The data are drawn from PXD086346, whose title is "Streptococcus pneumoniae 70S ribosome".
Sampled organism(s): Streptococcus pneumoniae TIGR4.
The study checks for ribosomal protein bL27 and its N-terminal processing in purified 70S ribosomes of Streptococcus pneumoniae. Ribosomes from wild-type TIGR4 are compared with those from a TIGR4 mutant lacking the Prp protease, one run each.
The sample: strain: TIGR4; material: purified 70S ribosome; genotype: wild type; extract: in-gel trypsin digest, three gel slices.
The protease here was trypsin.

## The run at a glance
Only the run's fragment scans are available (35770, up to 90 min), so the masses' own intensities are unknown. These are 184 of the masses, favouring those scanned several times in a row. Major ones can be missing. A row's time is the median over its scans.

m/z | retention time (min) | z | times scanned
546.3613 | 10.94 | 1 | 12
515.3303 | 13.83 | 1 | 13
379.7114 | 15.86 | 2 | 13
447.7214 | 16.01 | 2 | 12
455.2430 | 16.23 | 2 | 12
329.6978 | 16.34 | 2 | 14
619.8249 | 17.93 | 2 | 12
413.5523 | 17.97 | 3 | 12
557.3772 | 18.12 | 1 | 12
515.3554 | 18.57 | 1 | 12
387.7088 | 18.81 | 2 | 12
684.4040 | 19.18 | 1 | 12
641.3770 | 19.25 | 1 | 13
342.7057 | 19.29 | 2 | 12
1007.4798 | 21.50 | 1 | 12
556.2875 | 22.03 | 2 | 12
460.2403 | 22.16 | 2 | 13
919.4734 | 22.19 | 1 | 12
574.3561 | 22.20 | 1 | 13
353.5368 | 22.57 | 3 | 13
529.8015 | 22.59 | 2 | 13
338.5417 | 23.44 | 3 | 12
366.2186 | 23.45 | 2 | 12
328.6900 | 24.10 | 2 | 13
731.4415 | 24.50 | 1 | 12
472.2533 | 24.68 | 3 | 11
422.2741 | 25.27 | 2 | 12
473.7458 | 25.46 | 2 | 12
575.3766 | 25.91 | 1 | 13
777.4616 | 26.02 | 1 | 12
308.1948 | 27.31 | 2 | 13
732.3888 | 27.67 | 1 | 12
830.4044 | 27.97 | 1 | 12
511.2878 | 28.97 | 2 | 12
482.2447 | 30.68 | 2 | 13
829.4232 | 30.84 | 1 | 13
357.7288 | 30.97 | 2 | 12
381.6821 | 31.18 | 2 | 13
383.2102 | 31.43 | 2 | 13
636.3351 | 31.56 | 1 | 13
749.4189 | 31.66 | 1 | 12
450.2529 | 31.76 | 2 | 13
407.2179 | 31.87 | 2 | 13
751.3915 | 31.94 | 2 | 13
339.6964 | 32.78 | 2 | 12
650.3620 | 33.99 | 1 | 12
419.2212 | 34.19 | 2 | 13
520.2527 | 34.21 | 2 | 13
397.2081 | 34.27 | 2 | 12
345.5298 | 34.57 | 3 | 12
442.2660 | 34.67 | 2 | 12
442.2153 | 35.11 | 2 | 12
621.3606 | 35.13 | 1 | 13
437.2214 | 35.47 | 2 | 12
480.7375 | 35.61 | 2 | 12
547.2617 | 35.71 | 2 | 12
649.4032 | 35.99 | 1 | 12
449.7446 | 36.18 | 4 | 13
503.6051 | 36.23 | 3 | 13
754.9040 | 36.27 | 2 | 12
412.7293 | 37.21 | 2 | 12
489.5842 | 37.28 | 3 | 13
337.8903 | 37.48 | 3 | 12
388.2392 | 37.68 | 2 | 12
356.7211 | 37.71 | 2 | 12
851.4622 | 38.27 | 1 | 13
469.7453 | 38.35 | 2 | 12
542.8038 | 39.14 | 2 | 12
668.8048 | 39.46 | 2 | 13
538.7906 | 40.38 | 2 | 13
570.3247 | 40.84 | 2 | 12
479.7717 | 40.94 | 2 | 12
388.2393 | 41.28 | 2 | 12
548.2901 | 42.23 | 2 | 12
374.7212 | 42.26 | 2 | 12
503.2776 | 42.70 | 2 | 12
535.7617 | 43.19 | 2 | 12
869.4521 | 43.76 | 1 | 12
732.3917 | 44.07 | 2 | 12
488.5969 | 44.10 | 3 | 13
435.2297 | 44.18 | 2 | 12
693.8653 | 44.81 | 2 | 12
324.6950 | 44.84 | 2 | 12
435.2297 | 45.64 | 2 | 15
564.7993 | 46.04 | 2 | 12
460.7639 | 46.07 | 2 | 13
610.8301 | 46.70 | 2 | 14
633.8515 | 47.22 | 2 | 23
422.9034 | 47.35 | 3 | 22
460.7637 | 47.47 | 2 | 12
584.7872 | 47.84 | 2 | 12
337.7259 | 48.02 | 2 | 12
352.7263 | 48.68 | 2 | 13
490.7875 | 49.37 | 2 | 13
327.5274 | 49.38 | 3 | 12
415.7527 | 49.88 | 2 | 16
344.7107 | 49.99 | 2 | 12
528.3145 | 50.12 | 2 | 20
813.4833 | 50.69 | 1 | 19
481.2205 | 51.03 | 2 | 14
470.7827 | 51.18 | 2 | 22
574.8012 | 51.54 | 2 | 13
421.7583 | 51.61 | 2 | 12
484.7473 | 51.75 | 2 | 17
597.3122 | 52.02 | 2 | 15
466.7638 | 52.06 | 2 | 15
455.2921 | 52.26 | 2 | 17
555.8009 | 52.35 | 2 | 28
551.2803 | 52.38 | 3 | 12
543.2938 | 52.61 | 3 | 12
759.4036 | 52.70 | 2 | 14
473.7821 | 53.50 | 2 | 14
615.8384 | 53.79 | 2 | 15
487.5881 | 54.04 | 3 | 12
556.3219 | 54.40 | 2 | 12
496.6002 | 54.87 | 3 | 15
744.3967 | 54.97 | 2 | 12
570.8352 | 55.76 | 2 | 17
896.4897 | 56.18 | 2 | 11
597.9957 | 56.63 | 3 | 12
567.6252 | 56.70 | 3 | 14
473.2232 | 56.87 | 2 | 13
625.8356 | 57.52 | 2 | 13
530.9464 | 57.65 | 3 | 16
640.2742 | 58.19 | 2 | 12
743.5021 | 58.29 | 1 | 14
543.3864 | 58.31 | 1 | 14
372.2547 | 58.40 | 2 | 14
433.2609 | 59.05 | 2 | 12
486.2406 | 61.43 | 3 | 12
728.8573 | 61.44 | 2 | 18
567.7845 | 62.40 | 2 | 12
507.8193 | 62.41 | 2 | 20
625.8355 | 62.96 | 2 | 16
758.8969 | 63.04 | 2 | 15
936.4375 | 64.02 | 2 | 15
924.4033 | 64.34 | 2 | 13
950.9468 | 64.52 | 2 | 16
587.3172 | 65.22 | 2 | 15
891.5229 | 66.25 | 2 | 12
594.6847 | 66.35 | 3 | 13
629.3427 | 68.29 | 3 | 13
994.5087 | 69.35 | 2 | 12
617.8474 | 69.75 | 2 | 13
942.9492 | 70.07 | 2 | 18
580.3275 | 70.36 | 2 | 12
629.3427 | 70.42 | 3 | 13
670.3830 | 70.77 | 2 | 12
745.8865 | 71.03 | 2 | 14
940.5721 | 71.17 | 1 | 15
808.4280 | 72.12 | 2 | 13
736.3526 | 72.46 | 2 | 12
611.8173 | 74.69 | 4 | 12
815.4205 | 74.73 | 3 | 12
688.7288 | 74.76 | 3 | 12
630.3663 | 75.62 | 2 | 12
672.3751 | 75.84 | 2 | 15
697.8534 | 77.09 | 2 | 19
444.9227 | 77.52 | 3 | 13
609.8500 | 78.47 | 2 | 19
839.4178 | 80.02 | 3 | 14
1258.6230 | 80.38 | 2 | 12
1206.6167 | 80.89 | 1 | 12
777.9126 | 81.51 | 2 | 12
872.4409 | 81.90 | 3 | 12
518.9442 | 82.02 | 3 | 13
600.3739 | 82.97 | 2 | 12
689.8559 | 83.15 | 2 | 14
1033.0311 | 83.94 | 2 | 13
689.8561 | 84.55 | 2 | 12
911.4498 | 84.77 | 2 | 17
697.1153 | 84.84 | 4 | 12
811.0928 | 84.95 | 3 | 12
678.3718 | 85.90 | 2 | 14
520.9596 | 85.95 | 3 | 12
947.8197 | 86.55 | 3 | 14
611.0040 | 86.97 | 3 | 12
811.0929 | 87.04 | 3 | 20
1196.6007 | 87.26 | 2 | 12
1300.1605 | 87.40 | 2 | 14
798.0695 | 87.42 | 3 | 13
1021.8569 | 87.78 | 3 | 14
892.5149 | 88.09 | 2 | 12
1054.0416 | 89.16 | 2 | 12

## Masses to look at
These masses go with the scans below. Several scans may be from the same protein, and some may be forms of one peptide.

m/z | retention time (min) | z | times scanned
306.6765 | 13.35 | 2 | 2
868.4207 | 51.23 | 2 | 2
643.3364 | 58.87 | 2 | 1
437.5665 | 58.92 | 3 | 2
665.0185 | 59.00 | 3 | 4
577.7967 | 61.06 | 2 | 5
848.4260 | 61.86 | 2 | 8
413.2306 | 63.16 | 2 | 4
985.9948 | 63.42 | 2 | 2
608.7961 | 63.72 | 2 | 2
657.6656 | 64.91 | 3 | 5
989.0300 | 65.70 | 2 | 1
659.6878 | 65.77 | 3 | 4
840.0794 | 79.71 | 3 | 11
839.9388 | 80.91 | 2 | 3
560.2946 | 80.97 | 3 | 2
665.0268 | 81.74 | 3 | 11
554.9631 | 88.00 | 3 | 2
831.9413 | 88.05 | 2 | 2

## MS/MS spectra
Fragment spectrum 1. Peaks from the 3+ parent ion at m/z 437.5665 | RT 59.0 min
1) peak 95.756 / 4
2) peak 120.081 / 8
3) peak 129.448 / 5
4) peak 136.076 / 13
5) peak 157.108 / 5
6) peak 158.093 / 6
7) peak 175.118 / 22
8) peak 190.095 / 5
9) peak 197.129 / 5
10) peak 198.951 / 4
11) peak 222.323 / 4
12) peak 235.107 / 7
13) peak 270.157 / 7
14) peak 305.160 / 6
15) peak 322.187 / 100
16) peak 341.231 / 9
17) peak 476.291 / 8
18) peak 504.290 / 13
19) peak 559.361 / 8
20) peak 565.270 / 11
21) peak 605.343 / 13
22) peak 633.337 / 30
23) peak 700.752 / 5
Likeliest peptide: RLAYEIQDFR [very high]
Protein: Small ribosomal subunit protein bS6 (rpsF, P66602)
Annotated peaks: 120.081 is immonium F, 136.076 is immonium Y, 157.108 is y1-H2O, 158.093 is y1-NH3, 175.118 is y1, 235.107 is int AY, 305.160 is y2-NH3, 322.187 is y2, 341.231 is b3, 504.290 is b4, 565.270 is y4, 605.343 is a5, 633.337 is b5

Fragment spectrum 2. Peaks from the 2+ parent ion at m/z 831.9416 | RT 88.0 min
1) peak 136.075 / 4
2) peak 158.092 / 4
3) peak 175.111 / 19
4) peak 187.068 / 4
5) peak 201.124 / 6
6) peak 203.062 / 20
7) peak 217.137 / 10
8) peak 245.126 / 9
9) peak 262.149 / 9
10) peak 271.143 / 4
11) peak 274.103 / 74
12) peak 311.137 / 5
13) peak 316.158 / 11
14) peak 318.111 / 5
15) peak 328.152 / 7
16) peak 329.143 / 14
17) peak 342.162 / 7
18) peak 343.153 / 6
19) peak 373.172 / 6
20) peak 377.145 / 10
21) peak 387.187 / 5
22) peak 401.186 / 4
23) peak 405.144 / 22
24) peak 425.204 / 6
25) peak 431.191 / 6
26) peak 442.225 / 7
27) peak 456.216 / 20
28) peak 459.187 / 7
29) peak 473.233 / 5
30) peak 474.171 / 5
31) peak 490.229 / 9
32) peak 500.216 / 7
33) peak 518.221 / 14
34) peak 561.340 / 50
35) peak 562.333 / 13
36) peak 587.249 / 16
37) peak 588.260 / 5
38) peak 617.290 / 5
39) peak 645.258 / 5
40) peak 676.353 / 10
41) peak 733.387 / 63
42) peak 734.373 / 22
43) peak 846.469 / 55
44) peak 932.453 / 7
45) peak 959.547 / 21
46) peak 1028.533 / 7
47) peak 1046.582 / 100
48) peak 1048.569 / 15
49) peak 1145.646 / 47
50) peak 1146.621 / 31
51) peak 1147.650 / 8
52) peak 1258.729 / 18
Likeliest peptide: SDAMLVSLIGDSIVSR [very high]
Protein: Capsular polysaccharide biosynthesis protein Cps4F (cps4F, A0A0H2UNL7)
Annotated peaks: 158.092 is y1-NH3, 201.124 is int SL, 203.062 is b2, 245.126 is y2-NH3, 262.149 is y2, 274.103 is b3, 318.111 is int DAM, 373.172 is int IGDS, 377.145 is a4, 405.144 is b4, 431.191 is int DAML, 490.229 is a5, 500.216 is b5-H2O, 518.221 is b5, 561.340 is y5, 617.290 is b6, 676.353 is y6, 733.387 is y7, 846.469 is y8, 959.547 is y9, 1046.582 is y10, 1145.646 is y11, 1258.729 is y12

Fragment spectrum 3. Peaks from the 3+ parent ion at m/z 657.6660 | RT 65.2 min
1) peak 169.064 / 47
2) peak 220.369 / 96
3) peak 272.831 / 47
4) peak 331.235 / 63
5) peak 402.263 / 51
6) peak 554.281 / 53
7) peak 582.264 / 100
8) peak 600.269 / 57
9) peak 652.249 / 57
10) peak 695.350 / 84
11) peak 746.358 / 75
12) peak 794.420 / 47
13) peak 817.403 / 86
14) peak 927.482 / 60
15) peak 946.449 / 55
Likeliest peptide: EGLYHIVNVEANDDAALK [high]
Protein: Small ribosomal subunit protein bS6 (rpsF, P66602)
Annotated peaks: 169.064 is b2-H2O, 331.235 is y3, 582.264 is b5-H2O, 600.269 is b5, 695.350 is b6-H2O, 746.358 is y7, 794.420 is b7-H2O, 817.403 is y8, 946.449 is y9

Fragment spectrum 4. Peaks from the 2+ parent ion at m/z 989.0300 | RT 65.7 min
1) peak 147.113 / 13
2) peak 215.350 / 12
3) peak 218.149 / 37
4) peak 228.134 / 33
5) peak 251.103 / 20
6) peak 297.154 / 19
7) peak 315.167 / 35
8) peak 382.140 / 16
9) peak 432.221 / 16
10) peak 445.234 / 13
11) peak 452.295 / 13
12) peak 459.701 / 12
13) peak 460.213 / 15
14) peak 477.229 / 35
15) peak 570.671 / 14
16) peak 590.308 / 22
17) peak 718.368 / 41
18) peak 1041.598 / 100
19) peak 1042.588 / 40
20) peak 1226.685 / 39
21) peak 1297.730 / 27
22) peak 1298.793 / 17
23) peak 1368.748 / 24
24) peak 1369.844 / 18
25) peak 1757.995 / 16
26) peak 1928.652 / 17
Likeliest peptide: VQSYMAAGKPIIGAISGDAK [high]
Protein: Capsular polysaccharide biosynthesis protein Cps4F (cps4F, A0A0H2UNL7)
Annotated peaks: 147.113 is y1, 218.149 is y2, 228.134 is b2, 251.103 is int SY, 297.154 is b3-H2O, 315.167 is b3, 382.140 is int SYM, 460.213 is b4-H2O, 477.229 is y5, 590.308 is y6, 718.368 is y8, 1041.598 is y11, 1297.730 is y14

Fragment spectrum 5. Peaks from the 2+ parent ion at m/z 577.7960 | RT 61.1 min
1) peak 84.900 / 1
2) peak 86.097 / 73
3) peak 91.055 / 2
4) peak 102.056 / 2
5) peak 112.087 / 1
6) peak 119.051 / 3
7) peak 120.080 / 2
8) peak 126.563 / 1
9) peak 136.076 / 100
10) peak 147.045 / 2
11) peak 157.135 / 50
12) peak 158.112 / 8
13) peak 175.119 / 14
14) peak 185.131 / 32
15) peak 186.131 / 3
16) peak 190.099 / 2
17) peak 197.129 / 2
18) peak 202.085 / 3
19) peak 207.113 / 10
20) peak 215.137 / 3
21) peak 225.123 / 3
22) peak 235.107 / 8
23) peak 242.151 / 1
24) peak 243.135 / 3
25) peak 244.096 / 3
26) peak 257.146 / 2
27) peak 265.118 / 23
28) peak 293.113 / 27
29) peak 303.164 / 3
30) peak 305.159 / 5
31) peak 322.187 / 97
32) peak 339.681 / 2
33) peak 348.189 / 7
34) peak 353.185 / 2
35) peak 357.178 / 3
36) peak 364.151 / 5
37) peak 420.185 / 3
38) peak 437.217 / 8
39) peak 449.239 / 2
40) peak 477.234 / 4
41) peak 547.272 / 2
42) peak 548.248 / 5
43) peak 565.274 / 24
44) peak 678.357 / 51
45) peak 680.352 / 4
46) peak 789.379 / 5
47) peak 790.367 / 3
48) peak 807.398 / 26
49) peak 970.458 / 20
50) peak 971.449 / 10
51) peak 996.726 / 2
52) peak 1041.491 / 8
Compared with scan 1, the neutral mass is about 156.10 Da lighter. The peaks in common include scan 1's y1, y2 and y4. Moved by the same mass: that scan's b3 to 185.131 (b2 here), b4 to 348.189 (b3 here), b5 to 477.234 (b4 here).
Likeliest peptide: LAYEIQDFR [very high]
Protein: Small ribosomal subunit protein bS6 (rpsF, P66602)
Annotated peaks: 86.097 is immonium L/I, 102.056 is immonium E, 112.087 is immonium R-NH3, 120.080 is immonium F, 136.076 is immonium Y, 157.135 is a2, 175.119 is y1, 185.131 is b2, 207.113 is int AY-CO, 215.137 is int EI-CO, 225.123 is int EI-H2O, 235.107 is int AY, 242.151 is int IQ, 243.135 is int EI, 265.118 is int YE-CO, 293.113 is int YE, 305.159 is y2-NH3, 322.187 is y2, 339.681 is y5++, 348.189 is b3, 357.178 is int IQD, 364.151 is int AYE, 420.185 is y3-NH3, 437.217 is y3, 449.239 is a4, 477.234 is b4, 547.272 is y4-H2O, 548.248 is y4-NH3, 565.274 is y4, 678.357 is y5, 789.379 is y6-H2O, 790.367 is y6-NH3, 807.398 is y6, 970.458 is y7, 1041.491 is y8

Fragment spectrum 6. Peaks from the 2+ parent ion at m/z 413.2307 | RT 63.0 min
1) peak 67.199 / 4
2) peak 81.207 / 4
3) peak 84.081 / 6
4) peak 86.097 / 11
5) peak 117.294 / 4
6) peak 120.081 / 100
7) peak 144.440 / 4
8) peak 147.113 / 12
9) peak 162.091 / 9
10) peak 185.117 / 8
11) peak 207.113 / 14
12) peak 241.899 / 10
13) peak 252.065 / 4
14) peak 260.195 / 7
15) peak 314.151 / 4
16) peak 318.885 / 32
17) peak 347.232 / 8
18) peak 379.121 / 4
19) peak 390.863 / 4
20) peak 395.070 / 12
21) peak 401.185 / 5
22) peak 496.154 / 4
Likeliest peptide: FSMLSIK [moderate]
Protein: Capsular polysaccharide biosynthesis protein Cps4F (cps4F, A0A0H2UNL7), if the peptide is right
Annotated peaks: 84.081 is immonium K-NH3, 86.097 is immonium L/I, 120.081 is immonium F, 147.113 is y1, 207.113 is a2, 260.195 is y2, 347.232 is y3

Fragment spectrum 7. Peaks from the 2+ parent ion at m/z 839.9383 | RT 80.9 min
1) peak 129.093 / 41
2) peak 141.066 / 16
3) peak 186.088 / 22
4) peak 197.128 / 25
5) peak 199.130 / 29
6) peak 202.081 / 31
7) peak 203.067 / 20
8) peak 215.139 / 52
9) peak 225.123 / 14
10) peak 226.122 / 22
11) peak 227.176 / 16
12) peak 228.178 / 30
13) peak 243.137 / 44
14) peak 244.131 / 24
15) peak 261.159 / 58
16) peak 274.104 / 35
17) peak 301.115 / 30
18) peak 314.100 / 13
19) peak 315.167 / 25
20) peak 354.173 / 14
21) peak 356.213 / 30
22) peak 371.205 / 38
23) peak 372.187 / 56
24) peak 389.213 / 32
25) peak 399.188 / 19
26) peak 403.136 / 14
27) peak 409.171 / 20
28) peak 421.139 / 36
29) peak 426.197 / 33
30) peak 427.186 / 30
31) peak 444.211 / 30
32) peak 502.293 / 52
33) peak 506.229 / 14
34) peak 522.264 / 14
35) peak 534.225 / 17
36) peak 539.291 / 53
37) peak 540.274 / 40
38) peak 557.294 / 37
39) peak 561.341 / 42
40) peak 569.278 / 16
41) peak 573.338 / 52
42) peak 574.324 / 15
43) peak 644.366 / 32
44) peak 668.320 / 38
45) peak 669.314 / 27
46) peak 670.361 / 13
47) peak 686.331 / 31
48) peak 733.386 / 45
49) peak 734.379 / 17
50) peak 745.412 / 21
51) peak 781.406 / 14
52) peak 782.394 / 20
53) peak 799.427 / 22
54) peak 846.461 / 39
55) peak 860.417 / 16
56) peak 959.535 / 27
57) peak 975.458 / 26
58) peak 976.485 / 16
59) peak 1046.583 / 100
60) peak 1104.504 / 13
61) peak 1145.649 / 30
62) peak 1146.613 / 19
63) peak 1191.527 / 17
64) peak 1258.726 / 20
Relative to scan 2, the neutral mass is about 15.99 Da heavier. Shared peaks include that scan's b3, y5, y7, y8, y9, y10, y11 and y12. Shifted by that mass: that scan's b4 to 421.139, b5 to 534.225.
Likeliest peptide: SDAM(ox)LVSLIGDSIVSR [very high]
Protein: Capsular polysaccharide biosynthesis protein Cps4F (cps4F, A0A0H2UNL7)
Annotated peaks: 203.067 is b2, 274.104 is b3, 421.139 is b4, 506.229 is a5, 534.225 is b5, 561.341 is y5, 573.338 is y11++, 733.386 is y7, 846.461 is y8, 959.535 is y9, 1046.583 is y10, 1145.649 is y11, 1258.726 is y12

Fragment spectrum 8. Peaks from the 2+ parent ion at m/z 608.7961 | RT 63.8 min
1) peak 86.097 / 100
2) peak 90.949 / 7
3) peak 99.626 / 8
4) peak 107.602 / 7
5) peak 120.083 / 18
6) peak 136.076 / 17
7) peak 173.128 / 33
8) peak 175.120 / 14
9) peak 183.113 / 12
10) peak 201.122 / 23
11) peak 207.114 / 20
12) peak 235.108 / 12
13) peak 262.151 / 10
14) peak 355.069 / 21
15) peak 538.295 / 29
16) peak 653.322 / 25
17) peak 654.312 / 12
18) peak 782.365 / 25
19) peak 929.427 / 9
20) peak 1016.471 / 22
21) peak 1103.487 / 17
Likeliest peptide: ISSFEDYLSR [very high]
Protein: GP-PDE domain-containing protein (SP_0994, A0A0H2UPX0)
Annotated peaks: 86.097 is immonium L/I, 120.083 is immonium F, 136.076 is immonium Y, 173.128 is a2, 175.120 is y1, 183.113 is b2-H2O, 201.122 is b2, 207.114 is int SF-CO, 235.108 is int SF, 262.151 is y2, 538.295 is y4, 653.322 is y5, 782.365 is y6, 929.427 is y7, 1016.471 is y8, 1103.487 is y9

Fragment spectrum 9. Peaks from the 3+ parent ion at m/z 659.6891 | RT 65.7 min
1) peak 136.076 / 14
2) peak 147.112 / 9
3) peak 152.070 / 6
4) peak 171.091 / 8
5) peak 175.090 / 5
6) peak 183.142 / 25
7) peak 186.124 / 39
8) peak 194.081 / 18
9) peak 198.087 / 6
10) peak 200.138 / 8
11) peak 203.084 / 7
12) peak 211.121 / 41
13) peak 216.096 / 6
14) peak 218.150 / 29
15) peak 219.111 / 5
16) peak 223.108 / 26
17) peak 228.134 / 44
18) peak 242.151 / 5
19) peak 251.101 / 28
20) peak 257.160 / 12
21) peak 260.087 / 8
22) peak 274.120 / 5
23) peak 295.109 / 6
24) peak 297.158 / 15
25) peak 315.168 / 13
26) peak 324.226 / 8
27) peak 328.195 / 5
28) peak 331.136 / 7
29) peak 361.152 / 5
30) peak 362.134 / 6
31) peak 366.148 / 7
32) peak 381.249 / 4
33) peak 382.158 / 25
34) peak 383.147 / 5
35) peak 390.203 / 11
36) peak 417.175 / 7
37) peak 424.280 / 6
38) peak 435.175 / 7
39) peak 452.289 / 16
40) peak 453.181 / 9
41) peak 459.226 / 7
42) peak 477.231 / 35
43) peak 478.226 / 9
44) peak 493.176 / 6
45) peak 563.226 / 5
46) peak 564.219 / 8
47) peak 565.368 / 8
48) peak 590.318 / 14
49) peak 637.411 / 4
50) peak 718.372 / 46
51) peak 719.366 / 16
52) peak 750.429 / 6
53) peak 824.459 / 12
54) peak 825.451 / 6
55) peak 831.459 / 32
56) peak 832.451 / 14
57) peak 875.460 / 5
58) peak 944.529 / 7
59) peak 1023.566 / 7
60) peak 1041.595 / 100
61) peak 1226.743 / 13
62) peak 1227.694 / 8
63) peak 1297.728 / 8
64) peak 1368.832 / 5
Same neutral mass as scan 4, in a different charge state and at about the same time. The peaks in common include that scan's b3, y1, y2, y5, y6, y8, y11 and y14.
Likeliest peptide: VQSYMAAGKPIIGAISGDAK [very high]
Protein: Capsular polysaccharide biosynthesis protein Cps4F (cps4F, A0A0H2UNL7)
Annotated peaks: 136.076 is immonium Y, 147.112 is y1, 175.090 is int MA-CO, 186.124 is int GK, 198.087 is int QS-H2O, 200.138 is a2, 203.084 is int MA, 216.096 is int QS, 218.150 is y2, 223.108 is int SY-CO, 228.134 is b2, 242.151 is int IGA, 251.101 is int SY, 257.160 is int AGK, 260.087 is int SGD, 274.120 is int MAA, 295.109 is int YM, 297.158 is b3-H2O, 315.168 is b3, 324.226 is int PII, 366.148 is int YMA, 381.249 is int PIIG, 390.203 is y4, 452.289 is int PIIGA, 453.181 is int SYMA, 459.226 is y5-H2O, 477.231 is y5, 478.226 is b4, 565.368 is int PIIGAI, 590.318 is y6, 718.372 is y8, 750.429 is y16++, 831.459 is y9, 875.460 is y18++, 944.529 is y10, 1023.566 is y11-H2O, 1041.595 is y11, 1297.728 is y14

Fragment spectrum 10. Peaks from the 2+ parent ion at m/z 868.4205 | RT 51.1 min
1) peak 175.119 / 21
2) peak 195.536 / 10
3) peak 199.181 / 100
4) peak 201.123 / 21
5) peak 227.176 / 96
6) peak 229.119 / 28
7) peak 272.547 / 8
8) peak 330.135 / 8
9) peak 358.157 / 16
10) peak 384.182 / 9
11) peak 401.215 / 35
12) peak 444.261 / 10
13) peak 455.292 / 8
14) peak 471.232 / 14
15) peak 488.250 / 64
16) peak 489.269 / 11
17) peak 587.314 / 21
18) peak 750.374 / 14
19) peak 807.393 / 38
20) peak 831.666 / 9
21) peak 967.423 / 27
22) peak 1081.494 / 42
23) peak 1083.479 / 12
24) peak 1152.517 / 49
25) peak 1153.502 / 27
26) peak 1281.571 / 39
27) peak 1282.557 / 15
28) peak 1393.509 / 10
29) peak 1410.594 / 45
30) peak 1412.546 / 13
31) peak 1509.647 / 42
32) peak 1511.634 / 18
Likeliest peptide: IIVEEANC(cam)GYVSPER [very high]
Protein: Capsular polysaccharide biosynthesis protein Cps4F (cps4F, A0A0H2UNL7)
Annotated peaks: 175.119 is y1, 199.181 is a2, 201.123 is int VE-CO, 227.176 is b2, 229.119 is int VE, 384.182 is y3-NH3, 401.215 is y3, 455.292 is b4, 488.250 is y4, 587.314 is y5, 750.374 is y6, 807.393 is y7, 967.423 is y8, 1081.494 is y9, 1152.517 is y10, 1281.571 is y11, 1410.594 is y12, 1509.647 is y13

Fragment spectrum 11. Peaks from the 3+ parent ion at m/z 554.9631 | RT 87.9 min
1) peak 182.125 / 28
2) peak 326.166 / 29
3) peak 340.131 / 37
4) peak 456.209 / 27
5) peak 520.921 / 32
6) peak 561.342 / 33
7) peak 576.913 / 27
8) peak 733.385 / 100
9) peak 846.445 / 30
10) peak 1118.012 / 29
Likeliest peptide: SDAMLVSLIGDSIVSR [low]
Protein: Capsular polysaccharide biosynthesis protein Cps4F (cps4F, A0A0H2UNL7), if the peptide is right
Annotated peaks: 561.342 is y5, 733.385 is y7

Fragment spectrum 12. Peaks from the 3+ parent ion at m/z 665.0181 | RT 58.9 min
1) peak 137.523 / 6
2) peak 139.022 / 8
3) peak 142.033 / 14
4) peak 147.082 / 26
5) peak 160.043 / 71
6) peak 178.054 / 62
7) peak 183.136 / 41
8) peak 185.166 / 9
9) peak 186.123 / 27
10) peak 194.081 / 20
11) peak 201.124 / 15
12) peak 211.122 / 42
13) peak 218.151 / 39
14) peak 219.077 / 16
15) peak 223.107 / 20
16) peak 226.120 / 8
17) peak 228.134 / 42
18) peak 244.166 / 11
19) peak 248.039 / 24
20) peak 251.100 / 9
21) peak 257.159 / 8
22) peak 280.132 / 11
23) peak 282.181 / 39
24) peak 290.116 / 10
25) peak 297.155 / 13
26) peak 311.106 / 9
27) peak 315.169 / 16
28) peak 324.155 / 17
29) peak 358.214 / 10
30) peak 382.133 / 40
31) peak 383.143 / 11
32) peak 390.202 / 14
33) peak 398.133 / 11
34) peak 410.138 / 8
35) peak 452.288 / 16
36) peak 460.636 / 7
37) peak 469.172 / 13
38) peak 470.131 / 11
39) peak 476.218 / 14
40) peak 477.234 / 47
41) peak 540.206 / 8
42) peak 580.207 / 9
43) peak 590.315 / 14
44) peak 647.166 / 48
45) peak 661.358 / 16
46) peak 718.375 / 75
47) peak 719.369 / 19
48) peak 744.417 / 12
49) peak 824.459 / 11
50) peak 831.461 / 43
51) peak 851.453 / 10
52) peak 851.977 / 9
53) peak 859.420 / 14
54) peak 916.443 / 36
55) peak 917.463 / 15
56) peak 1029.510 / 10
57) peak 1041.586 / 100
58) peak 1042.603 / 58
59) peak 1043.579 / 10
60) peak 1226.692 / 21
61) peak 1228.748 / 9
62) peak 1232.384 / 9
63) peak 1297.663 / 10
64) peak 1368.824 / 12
Compared with scan 9, the neutral mass is about 15.99 Da heavier. The peaks in common include scan 9's b3, y2, y4, y5, y6, y8, y9 and y11.
Likeliest peptide: VQSYM(ox)AAGKPIIGAISGDAK [very high]
Protein: Capsular polysaccharide biosynthesis protein Cps4F (cps4F, A0A0H2UNL7)
Annotated peaks: 201.124 is y2-NH3, 218.151 is y2, 228.134 is b2, 290.116 is int M(ox)AA, 297.155 is b3-H2O, 315.169 is b3, 390.202 is y4, 452.288 is int PIIGA, 477.234 is y5, 590.315 is y6, 661.358 is y7, 718.375 is y8, 831.461 is y9, 1041.586 is y11, 1226.692 is y13

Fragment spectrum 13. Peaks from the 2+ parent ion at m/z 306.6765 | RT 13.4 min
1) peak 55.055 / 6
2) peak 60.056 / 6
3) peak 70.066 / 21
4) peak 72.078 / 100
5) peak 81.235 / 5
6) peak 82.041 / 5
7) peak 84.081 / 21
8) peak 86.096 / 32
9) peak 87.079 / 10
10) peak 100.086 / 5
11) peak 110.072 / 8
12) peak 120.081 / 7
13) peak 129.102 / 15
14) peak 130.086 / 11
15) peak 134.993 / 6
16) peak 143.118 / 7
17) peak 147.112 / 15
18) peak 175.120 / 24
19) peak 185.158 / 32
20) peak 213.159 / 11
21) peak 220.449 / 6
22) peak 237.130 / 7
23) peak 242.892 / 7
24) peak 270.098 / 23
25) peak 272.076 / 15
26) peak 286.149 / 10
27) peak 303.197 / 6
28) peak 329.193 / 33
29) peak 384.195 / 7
Likeliest peptide: no reliable match

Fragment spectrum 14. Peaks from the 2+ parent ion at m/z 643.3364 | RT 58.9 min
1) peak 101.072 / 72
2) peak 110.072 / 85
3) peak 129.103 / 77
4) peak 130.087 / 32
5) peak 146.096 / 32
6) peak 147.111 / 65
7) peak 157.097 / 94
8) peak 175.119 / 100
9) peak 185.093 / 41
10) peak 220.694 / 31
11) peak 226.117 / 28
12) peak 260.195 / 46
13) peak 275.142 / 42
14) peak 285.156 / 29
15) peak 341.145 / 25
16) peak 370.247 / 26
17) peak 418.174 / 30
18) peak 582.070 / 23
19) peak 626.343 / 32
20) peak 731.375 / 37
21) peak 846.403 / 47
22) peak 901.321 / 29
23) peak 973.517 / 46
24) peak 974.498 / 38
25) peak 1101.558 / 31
Likeliest peptide: SPQDLNLEELK [high]
Protein: GP-PDE domain-containing protein (SP_0994, A0A0H2UPX0)
Annotated peaks: 101.072 is immonium Q, 129.103 is y1-H2O, 130.087 is y1-NH3, 147.111 is y1, 157.097 is a2, 185.093 is b2, 260.195 is y2, 285.156 is a3, 341.145 is int PQD, 973.517 is y8, 1101.558 is y9

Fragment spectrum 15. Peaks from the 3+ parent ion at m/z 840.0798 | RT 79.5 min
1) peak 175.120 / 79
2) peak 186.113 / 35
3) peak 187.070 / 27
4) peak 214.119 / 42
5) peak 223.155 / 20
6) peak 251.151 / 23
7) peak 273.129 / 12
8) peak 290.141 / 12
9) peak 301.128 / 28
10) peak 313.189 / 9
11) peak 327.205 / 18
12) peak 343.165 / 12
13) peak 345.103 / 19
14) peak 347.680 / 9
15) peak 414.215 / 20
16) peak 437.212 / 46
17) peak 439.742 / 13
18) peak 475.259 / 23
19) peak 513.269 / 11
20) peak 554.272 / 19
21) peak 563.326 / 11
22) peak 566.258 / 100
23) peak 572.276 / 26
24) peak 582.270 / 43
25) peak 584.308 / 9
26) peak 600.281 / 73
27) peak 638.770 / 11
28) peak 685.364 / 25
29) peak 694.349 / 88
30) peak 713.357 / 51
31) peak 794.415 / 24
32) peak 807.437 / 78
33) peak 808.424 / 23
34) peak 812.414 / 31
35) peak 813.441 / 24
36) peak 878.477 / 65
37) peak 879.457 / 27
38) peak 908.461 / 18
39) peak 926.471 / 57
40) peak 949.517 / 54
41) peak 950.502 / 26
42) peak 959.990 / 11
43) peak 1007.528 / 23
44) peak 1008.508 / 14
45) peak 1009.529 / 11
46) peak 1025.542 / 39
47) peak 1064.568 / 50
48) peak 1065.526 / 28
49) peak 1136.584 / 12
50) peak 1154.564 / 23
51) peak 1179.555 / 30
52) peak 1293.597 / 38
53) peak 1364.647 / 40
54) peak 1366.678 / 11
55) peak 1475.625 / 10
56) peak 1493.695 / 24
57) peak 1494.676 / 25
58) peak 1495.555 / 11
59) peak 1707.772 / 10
Compared with scan 3, the neutral mass is about 547.24 Da heavier. The peaks in common include that scan's b5. Moved by the same mass: scan 3's y3 to 878.477 (y7 here), y7 to 1293.597 (y11 here), y8 to 1364.647 (y12 here), y9 to 1493.695 (y13 here).
Likeliest peptide: EGLYHIVNVEANDDAALKEFDR [very high]
Protein: Small ribosomal subunit protein bS6 (rpsF, P66602)
Annotated peaks: 175.120 is y1, 187.070 is b2, 214.119 is int VN, 223.155 is int HI-CO, 251.151 is int HI, 290.141 is y2, 301.128 is int YH, 313.189 is int VNV, 327.205 is int IVN, 345.103 is int NDD, 347.680 is y5++, 414.215 is int LYH, 437.212 is y3, 439.742 is y7++, 475.259 is y8++, 513.269 is b9++, 566.258 is y4, 582.270 is b5-H2O, 600.281 is b5, 685.364 is a6, 694.349 is y5, 713.357 is b6, 794.415 is b7-H2O, 807.437 is y6, 878.477 is y7, 908.461 is b8-H2O, 926.471 is b8, 949.517 is y8, 959.990 is y17++, 1007.528 is b9-H2O, 1008.508 is b9-NH3, 1025.542 is b9, 1136.584 is b10-H2O, 1154.564 is b10, 1179.555 is y10, 1293.597 is y11, 1364.647 is y12, 1493.695 is y13

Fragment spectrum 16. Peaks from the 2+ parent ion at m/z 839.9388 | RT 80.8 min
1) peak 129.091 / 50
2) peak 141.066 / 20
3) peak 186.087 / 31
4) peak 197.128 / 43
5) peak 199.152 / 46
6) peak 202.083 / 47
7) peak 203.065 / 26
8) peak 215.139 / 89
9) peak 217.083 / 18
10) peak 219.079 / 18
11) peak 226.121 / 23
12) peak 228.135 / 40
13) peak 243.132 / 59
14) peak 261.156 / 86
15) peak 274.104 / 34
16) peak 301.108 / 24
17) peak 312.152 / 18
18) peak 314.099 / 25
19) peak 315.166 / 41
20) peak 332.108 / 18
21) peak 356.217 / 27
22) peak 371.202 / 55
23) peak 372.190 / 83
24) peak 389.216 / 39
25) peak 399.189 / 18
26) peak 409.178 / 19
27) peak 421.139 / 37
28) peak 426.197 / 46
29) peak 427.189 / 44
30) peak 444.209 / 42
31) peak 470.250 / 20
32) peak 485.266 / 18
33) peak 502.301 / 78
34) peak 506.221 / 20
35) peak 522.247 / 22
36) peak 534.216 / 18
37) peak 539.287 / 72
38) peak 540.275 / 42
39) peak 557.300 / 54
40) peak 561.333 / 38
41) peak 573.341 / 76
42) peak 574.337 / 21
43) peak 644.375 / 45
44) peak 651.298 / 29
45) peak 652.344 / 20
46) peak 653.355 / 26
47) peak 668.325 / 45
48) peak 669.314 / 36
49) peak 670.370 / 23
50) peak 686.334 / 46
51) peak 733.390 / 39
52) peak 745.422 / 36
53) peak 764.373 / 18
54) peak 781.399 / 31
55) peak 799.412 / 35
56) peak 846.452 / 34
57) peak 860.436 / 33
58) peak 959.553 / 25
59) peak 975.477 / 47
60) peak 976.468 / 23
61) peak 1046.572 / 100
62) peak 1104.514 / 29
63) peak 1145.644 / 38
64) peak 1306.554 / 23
The same precursor as scan 7 and at about the same time. Shared peaks include scan 7's b5, y5, y7, y8, y9, y10, y11 and y11++.
Likeliest peptide: SDAM(ox)LVSLIGDSIVSR [very high]
Protein: Capsular polysaccharide biosynthesis protein Cps4F (cps4F, A0A0H2UNL7)
Annotated peaks: 203.065 is b2, 274.104 is b3, 421.139 is b4, 534.216 is b5, 561.333 is y5, 573.341 is y11++, 733.390 is y7, 846.452 is y8, 959.553 is y9, 1046.572 is y10, 1145.644 is y11
Probably co-isolated: EISNLEILLGGADSEDDTAALQNK (3+, m/z 839.42): 243.132 is b2, 261.156 is y2, 389.216 is y3, 444.209 is b4, 686.334 is b6, 745.422 is y7, 799.412 is b7, 1104.514 is y10

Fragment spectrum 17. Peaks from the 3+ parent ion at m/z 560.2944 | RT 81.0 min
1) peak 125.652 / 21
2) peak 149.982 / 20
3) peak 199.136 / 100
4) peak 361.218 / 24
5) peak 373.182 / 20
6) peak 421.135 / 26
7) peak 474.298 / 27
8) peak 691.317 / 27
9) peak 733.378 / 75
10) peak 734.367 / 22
Likeliest peptide: SDAM(ox)LVSLIGDSIVSR [high]
Protein: Capsular polysaccharide biosynthesis protein Cps4F (cps4F, A0A0H2UNL7)
Annotated peaks: 361.218 is y3, 421.135 is b4, 474.298 is y4, 733.378 is y7

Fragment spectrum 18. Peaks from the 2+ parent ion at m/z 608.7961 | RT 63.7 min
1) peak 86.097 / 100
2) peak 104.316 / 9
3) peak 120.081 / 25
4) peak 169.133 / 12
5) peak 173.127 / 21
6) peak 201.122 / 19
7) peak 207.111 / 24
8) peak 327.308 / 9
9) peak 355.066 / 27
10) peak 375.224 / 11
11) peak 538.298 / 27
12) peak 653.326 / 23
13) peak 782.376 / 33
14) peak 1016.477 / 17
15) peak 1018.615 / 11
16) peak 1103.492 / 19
The same precursor as scan 8 and at about the same time. Shared peaks include that scan's b2, y4, y5, y6, y8 and y9.
Likeliest peptide: ISSFEDYLSR [very high]
Protein: GP-PDE domain-containing protein (SP_0994, A0A0H2UPX0)
Annotated peaks: 86.097 is immonium L/I, 120.081 is immonium F, 173.127 is a2, 201.122 is b2, 538.298 is y4, 653.326 is y5, 782.376 is y6, 1016.477 is y8, 1103.492 is y9

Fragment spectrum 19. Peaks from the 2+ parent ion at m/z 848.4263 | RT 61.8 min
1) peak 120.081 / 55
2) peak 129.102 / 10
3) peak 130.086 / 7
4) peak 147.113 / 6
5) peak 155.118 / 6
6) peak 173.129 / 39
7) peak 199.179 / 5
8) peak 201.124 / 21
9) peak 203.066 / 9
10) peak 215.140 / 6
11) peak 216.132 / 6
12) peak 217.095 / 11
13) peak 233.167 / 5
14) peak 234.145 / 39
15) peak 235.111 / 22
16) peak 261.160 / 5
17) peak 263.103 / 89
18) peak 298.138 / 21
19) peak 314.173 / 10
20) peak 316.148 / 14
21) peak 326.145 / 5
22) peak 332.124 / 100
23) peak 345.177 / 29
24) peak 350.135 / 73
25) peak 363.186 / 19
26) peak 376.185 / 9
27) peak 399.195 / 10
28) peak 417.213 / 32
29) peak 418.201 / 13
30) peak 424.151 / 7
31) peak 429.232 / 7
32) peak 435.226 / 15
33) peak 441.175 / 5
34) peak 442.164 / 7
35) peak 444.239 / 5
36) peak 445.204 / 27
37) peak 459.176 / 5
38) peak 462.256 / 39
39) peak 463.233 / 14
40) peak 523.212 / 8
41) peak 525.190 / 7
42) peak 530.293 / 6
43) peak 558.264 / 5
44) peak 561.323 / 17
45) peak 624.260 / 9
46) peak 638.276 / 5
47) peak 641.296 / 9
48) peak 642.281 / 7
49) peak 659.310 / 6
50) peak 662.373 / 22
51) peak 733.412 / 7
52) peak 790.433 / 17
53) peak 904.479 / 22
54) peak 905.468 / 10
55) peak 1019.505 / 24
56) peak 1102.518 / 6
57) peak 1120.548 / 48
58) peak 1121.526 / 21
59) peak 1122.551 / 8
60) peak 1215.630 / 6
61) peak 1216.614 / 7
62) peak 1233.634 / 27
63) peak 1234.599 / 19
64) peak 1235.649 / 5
Likeliest peptide: FDSILTDNGATVVESK [very high]
Protein: Small ribosomal subunit protein bS6 (rpsF, P66602)
Annotated peaks: 120.081 is immonium F, 129.102 is y1-H2O, 130.086 is y1-NH3, 147.113 is y1, 173.129 is int SI-CO, 201.124 is int SI, 203.066 is int DS, 215.140 is int LT, 216.132 is y2-H2O, 234.145 is y2, 235.111 is a2, 263.103 is b2, 332.124 is b3-H2O, 345.177 is y3-H2O, 350.135 is b3, 363.186 is y3, 429.232 is int DSIL, 445.204 is b4-H2O, 462.256 is y4, 561.323 is y5, 662.373 is y6, 733.412 is y7, 790.433 is y8, 904.479 is y9, 1019.505 is y10, 1120.548 is y11, 1215.630 is y12-H2O, 1216.614 is y12-NH3, 1233.634 is y12, 1234.599 is b12

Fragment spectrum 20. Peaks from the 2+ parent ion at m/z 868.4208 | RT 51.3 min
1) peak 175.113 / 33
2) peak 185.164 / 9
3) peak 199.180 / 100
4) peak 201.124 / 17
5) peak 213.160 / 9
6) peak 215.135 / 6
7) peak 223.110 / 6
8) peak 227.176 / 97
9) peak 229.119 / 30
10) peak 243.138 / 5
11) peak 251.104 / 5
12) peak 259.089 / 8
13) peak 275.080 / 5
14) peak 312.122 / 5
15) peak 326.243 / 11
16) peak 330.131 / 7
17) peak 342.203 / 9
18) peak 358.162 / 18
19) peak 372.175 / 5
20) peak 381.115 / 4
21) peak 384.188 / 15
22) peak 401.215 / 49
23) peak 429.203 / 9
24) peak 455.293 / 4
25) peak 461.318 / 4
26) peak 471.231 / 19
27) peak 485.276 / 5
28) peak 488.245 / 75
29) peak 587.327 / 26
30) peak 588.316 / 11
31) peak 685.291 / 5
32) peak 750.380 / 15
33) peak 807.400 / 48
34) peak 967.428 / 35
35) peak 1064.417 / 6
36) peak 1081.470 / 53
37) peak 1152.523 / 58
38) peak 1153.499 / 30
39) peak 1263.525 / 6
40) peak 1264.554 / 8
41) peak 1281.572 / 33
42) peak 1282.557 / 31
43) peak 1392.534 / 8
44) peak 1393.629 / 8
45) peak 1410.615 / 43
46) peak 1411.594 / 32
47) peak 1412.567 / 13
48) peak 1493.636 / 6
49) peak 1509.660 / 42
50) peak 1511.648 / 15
Same precursor as scan 10 and at about the same time. Shared peaks include that scan's y6, y7, y8, y9, y10, y11, y12 and y13.
Likeliest peptide: IIVEEANC(cam)GYVSPER [very high]
Protein: Capsular polysaccharide biosynthesis protein Cps4F (cps4F, A0A0H2UNL7)
Annotated peaks: 185.164 is int IV-CO, 199.180 is a2, 201.124 is int VE-CO, 213.160 is int IV, 227.176 is b2, 229.119 is int VE, 275.080 is int NC(cam), 312.122 is int EEA-H2O, 326.243 is b3, 330.131 is int EEA, 342.203 is int IVE, 358.162 is int VEE, 384.188 is y3-NH3, 401.215 is y3, 455.293 is b4, 488.245 is y4, 750.380 is y6, 807.400 is y7, 967.428 is y8, 1081.470 is y9, 1152.523 is y10, 1263.525 is y11-H2O, 1281.572 is y11, 1410.615 is y12, 1509.660 is y13

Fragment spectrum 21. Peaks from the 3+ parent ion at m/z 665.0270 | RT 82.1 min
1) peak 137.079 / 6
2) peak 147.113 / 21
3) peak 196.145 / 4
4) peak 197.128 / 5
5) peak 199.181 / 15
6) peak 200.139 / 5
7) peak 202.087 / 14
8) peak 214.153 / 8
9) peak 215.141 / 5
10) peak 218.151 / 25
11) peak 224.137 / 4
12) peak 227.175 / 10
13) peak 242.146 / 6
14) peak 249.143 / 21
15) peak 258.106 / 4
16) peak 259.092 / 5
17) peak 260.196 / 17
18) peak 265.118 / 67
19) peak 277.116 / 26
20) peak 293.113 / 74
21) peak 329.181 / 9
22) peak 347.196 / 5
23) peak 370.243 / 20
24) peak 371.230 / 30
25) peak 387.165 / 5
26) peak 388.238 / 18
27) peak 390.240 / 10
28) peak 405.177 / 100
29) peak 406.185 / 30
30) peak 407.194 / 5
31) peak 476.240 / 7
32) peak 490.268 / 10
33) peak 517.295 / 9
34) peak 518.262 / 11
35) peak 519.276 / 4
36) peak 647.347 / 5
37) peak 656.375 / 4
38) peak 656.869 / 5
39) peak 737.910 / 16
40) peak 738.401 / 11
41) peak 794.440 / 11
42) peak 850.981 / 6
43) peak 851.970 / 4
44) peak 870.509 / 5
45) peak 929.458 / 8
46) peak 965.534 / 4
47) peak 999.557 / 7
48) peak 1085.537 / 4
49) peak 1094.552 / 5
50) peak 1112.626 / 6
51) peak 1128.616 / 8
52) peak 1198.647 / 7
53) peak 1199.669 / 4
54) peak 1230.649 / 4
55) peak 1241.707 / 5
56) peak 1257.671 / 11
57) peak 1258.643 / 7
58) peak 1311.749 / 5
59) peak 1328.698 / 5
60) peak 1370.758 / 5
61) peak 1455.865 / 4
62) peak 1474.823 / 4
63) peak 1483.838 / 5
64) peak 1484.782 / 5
Likeliest peptide: YEILYIIRPNIEEEAK [very high]
Protein: Small ribosomal subunit protein bS6 (rpsF, P66602)
Annotated peaks: 147.113 is y1, 200.139 is y2-H2O, 218.151 is y2, 265.118 is a2, 293.113 is b2, 329.181 is y3-H2O, 347.196 is y3, 390.240 is int ILY, 476.240 is y4, 519.276 is b4, 656.375 is y11++, 737.910 is y12++, 794.440 is y13++, 850.981 is y14++, 929.458 is y8, 1198.647 is y10, 1311.749 is y11, 1370.758 is b11-H2O

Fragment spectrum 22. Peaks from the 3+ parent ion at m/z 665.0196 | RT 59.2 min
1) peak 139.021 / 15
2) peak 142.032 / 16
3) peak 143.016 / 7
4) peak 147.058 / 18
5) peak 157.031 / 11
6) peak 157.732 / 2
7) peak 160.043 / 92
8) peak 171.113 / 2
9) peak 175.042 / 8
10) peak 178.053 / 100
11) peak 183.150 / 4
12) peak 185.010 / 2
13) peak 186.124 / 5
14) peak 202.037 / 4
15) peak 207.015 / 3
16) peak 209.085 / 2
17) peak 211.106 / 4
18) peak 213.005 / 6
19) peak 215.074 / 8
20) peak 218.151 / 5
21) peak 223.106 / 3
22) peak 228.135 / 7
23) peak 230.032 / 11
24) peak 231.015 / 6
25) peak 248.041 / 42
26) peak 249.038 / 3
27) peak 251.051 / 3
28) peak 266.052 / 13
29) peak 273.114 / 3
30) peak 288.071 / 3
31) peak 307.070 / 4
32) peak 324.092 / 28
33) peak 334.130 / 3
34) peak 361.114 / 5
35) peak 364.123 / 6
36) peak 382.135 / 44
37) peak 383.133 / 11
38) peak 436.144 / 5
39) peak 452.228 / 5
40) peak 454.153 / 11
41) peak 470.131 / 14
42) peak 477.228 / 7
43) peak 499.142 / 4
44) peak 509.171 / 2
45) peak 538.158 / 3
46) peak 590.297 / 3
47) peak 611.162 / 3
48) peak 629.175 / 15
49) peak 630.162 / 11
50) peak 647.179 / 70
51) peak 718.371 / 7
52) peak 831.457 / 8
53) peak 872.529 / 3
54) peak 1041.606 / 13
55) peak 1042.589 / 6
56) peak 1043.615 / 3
The same precursor as scan 12 and at about the same time. Shared peaks include scan 12's b2, y2, y5, y8, y9 and y11.
Likeliest peptide: VQSYM(ox)AAGKPIIGAISGDAK [high]
Protein: Capsular polysaccharide biosynthesis protein Cps4F (cps4F, A0A0H2UNL7)
Annotated peaks: 211.106 is b2-NH3, 218.151 is y2, 228.135 is b2, 477.228 is y5, 718.371 is y8, 831.457 is y9, 1041.606 is y11

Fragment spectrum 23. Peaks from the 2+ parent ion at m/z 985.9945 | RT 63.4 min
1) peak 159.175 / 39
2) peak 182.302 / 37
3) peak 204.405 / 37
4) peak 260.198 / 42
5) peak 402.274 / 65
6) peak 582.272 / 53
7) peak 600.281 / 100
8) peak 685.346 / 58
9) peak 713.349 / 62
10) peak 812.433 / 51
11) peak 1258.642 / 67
Relative to scan 15, this peptide measures about 547.24 Da lighter. The peaks in common include that scan's b5. Shifted by that mass: scan 15's y6 to 260.198 (y2 here), y8 to 402.274 (y4 here).
Likeliest peptide: EGLYHIVNVEANDDAALK [high]
Protein: Small ribosomal subunit protein bS6 (rpsF, P66602)
Annotated peaks: 260.198 is y2, 402.274 is y4, 582.272 is b5-H2O, 600.281 is b5, 812.433 is b7, 1258.642 is y12

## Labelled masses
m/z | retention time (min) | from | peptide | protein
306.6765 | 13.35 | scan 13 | not assigned | -
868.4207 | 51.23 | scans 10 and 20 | IIVEEANC(cam)GYVSPER | cps4F
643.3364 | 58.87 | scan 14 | SPQDLNLEELK | GP-PDE domain-containing protein (A0A0H2UPX0)
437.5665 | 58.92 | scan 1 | RLAYEIQDFR | rpsF
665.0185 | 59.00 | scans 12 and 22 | VQSYM(ox)AAGKPIIGAISGDAK | cps4F
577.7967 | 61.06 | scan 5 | LAYEIQDFR | rpsF
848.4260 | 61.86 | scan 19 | FDSILTDNGATVVESK | rpsF
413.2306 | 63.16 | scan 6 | FSMLSIK (uncertain) | cps4F, if the peptide is right
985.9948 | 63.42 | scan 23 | EGLYHIVNVEANDDAALK | rpsF
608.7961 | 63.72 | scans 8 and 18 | ISSFEDYLSR | GP-PDE domain-containing protein (A0A0H2UPX0)
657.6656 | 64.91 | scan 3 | EGLYHIVNVEANDDAALK | rpsF
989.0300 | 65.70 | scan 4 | VQSYMAAGKPIIGAISGDAK | cps4F
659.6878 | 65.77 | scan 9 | VQSYMAAGKPIIGAISGDAK | cps4F
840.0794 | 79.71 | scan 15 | EGLYHIVNVEANDDAALKEFDR | rpsF
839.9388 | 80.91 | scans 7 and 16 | SDAM(ox)LVSLIGDSIVSR | cps4F
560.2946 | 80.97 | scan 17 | SDAM(ox)LVSLIGDSIVSR | cps4F
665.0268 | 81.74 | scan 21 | YEILYIIRPNIEEEAK | rpsF
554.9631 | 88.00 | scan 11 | SDAMLVSLIGDSIVSR (uncertain) | cps4F, if the peptide is right
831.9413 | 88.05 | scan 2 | SDAMLVSLIGDSIVSR | cps4F

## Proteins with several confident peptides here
- Scans 1, 3, 5, 15, 19, 21 and 23: 6 peptides of Small ribosomal subunit protein bS6 (rpsF, P66602). These scans cover residues 4-19, 26-41 and 47-78 of its 96 residues.
- Scans 2, 4, 7, 9, 10, 12, 16, 17, 20 and 22: 3 peptides of Capsular polysaccharide biosynthesis protein Cps4F (cps4F, A0A0H2UNL7). These scans cover residues 299-314 and 320-354 of its 409 residues. Scans 6 and 11 may belong here too.
- Scans 8, 14 and 18: 2 peptides of GP-PDE domain-containing protein (SP_0994, A0A0H2UPX0). These scans cover residues 399-409 and 422-431 of its 589 residues.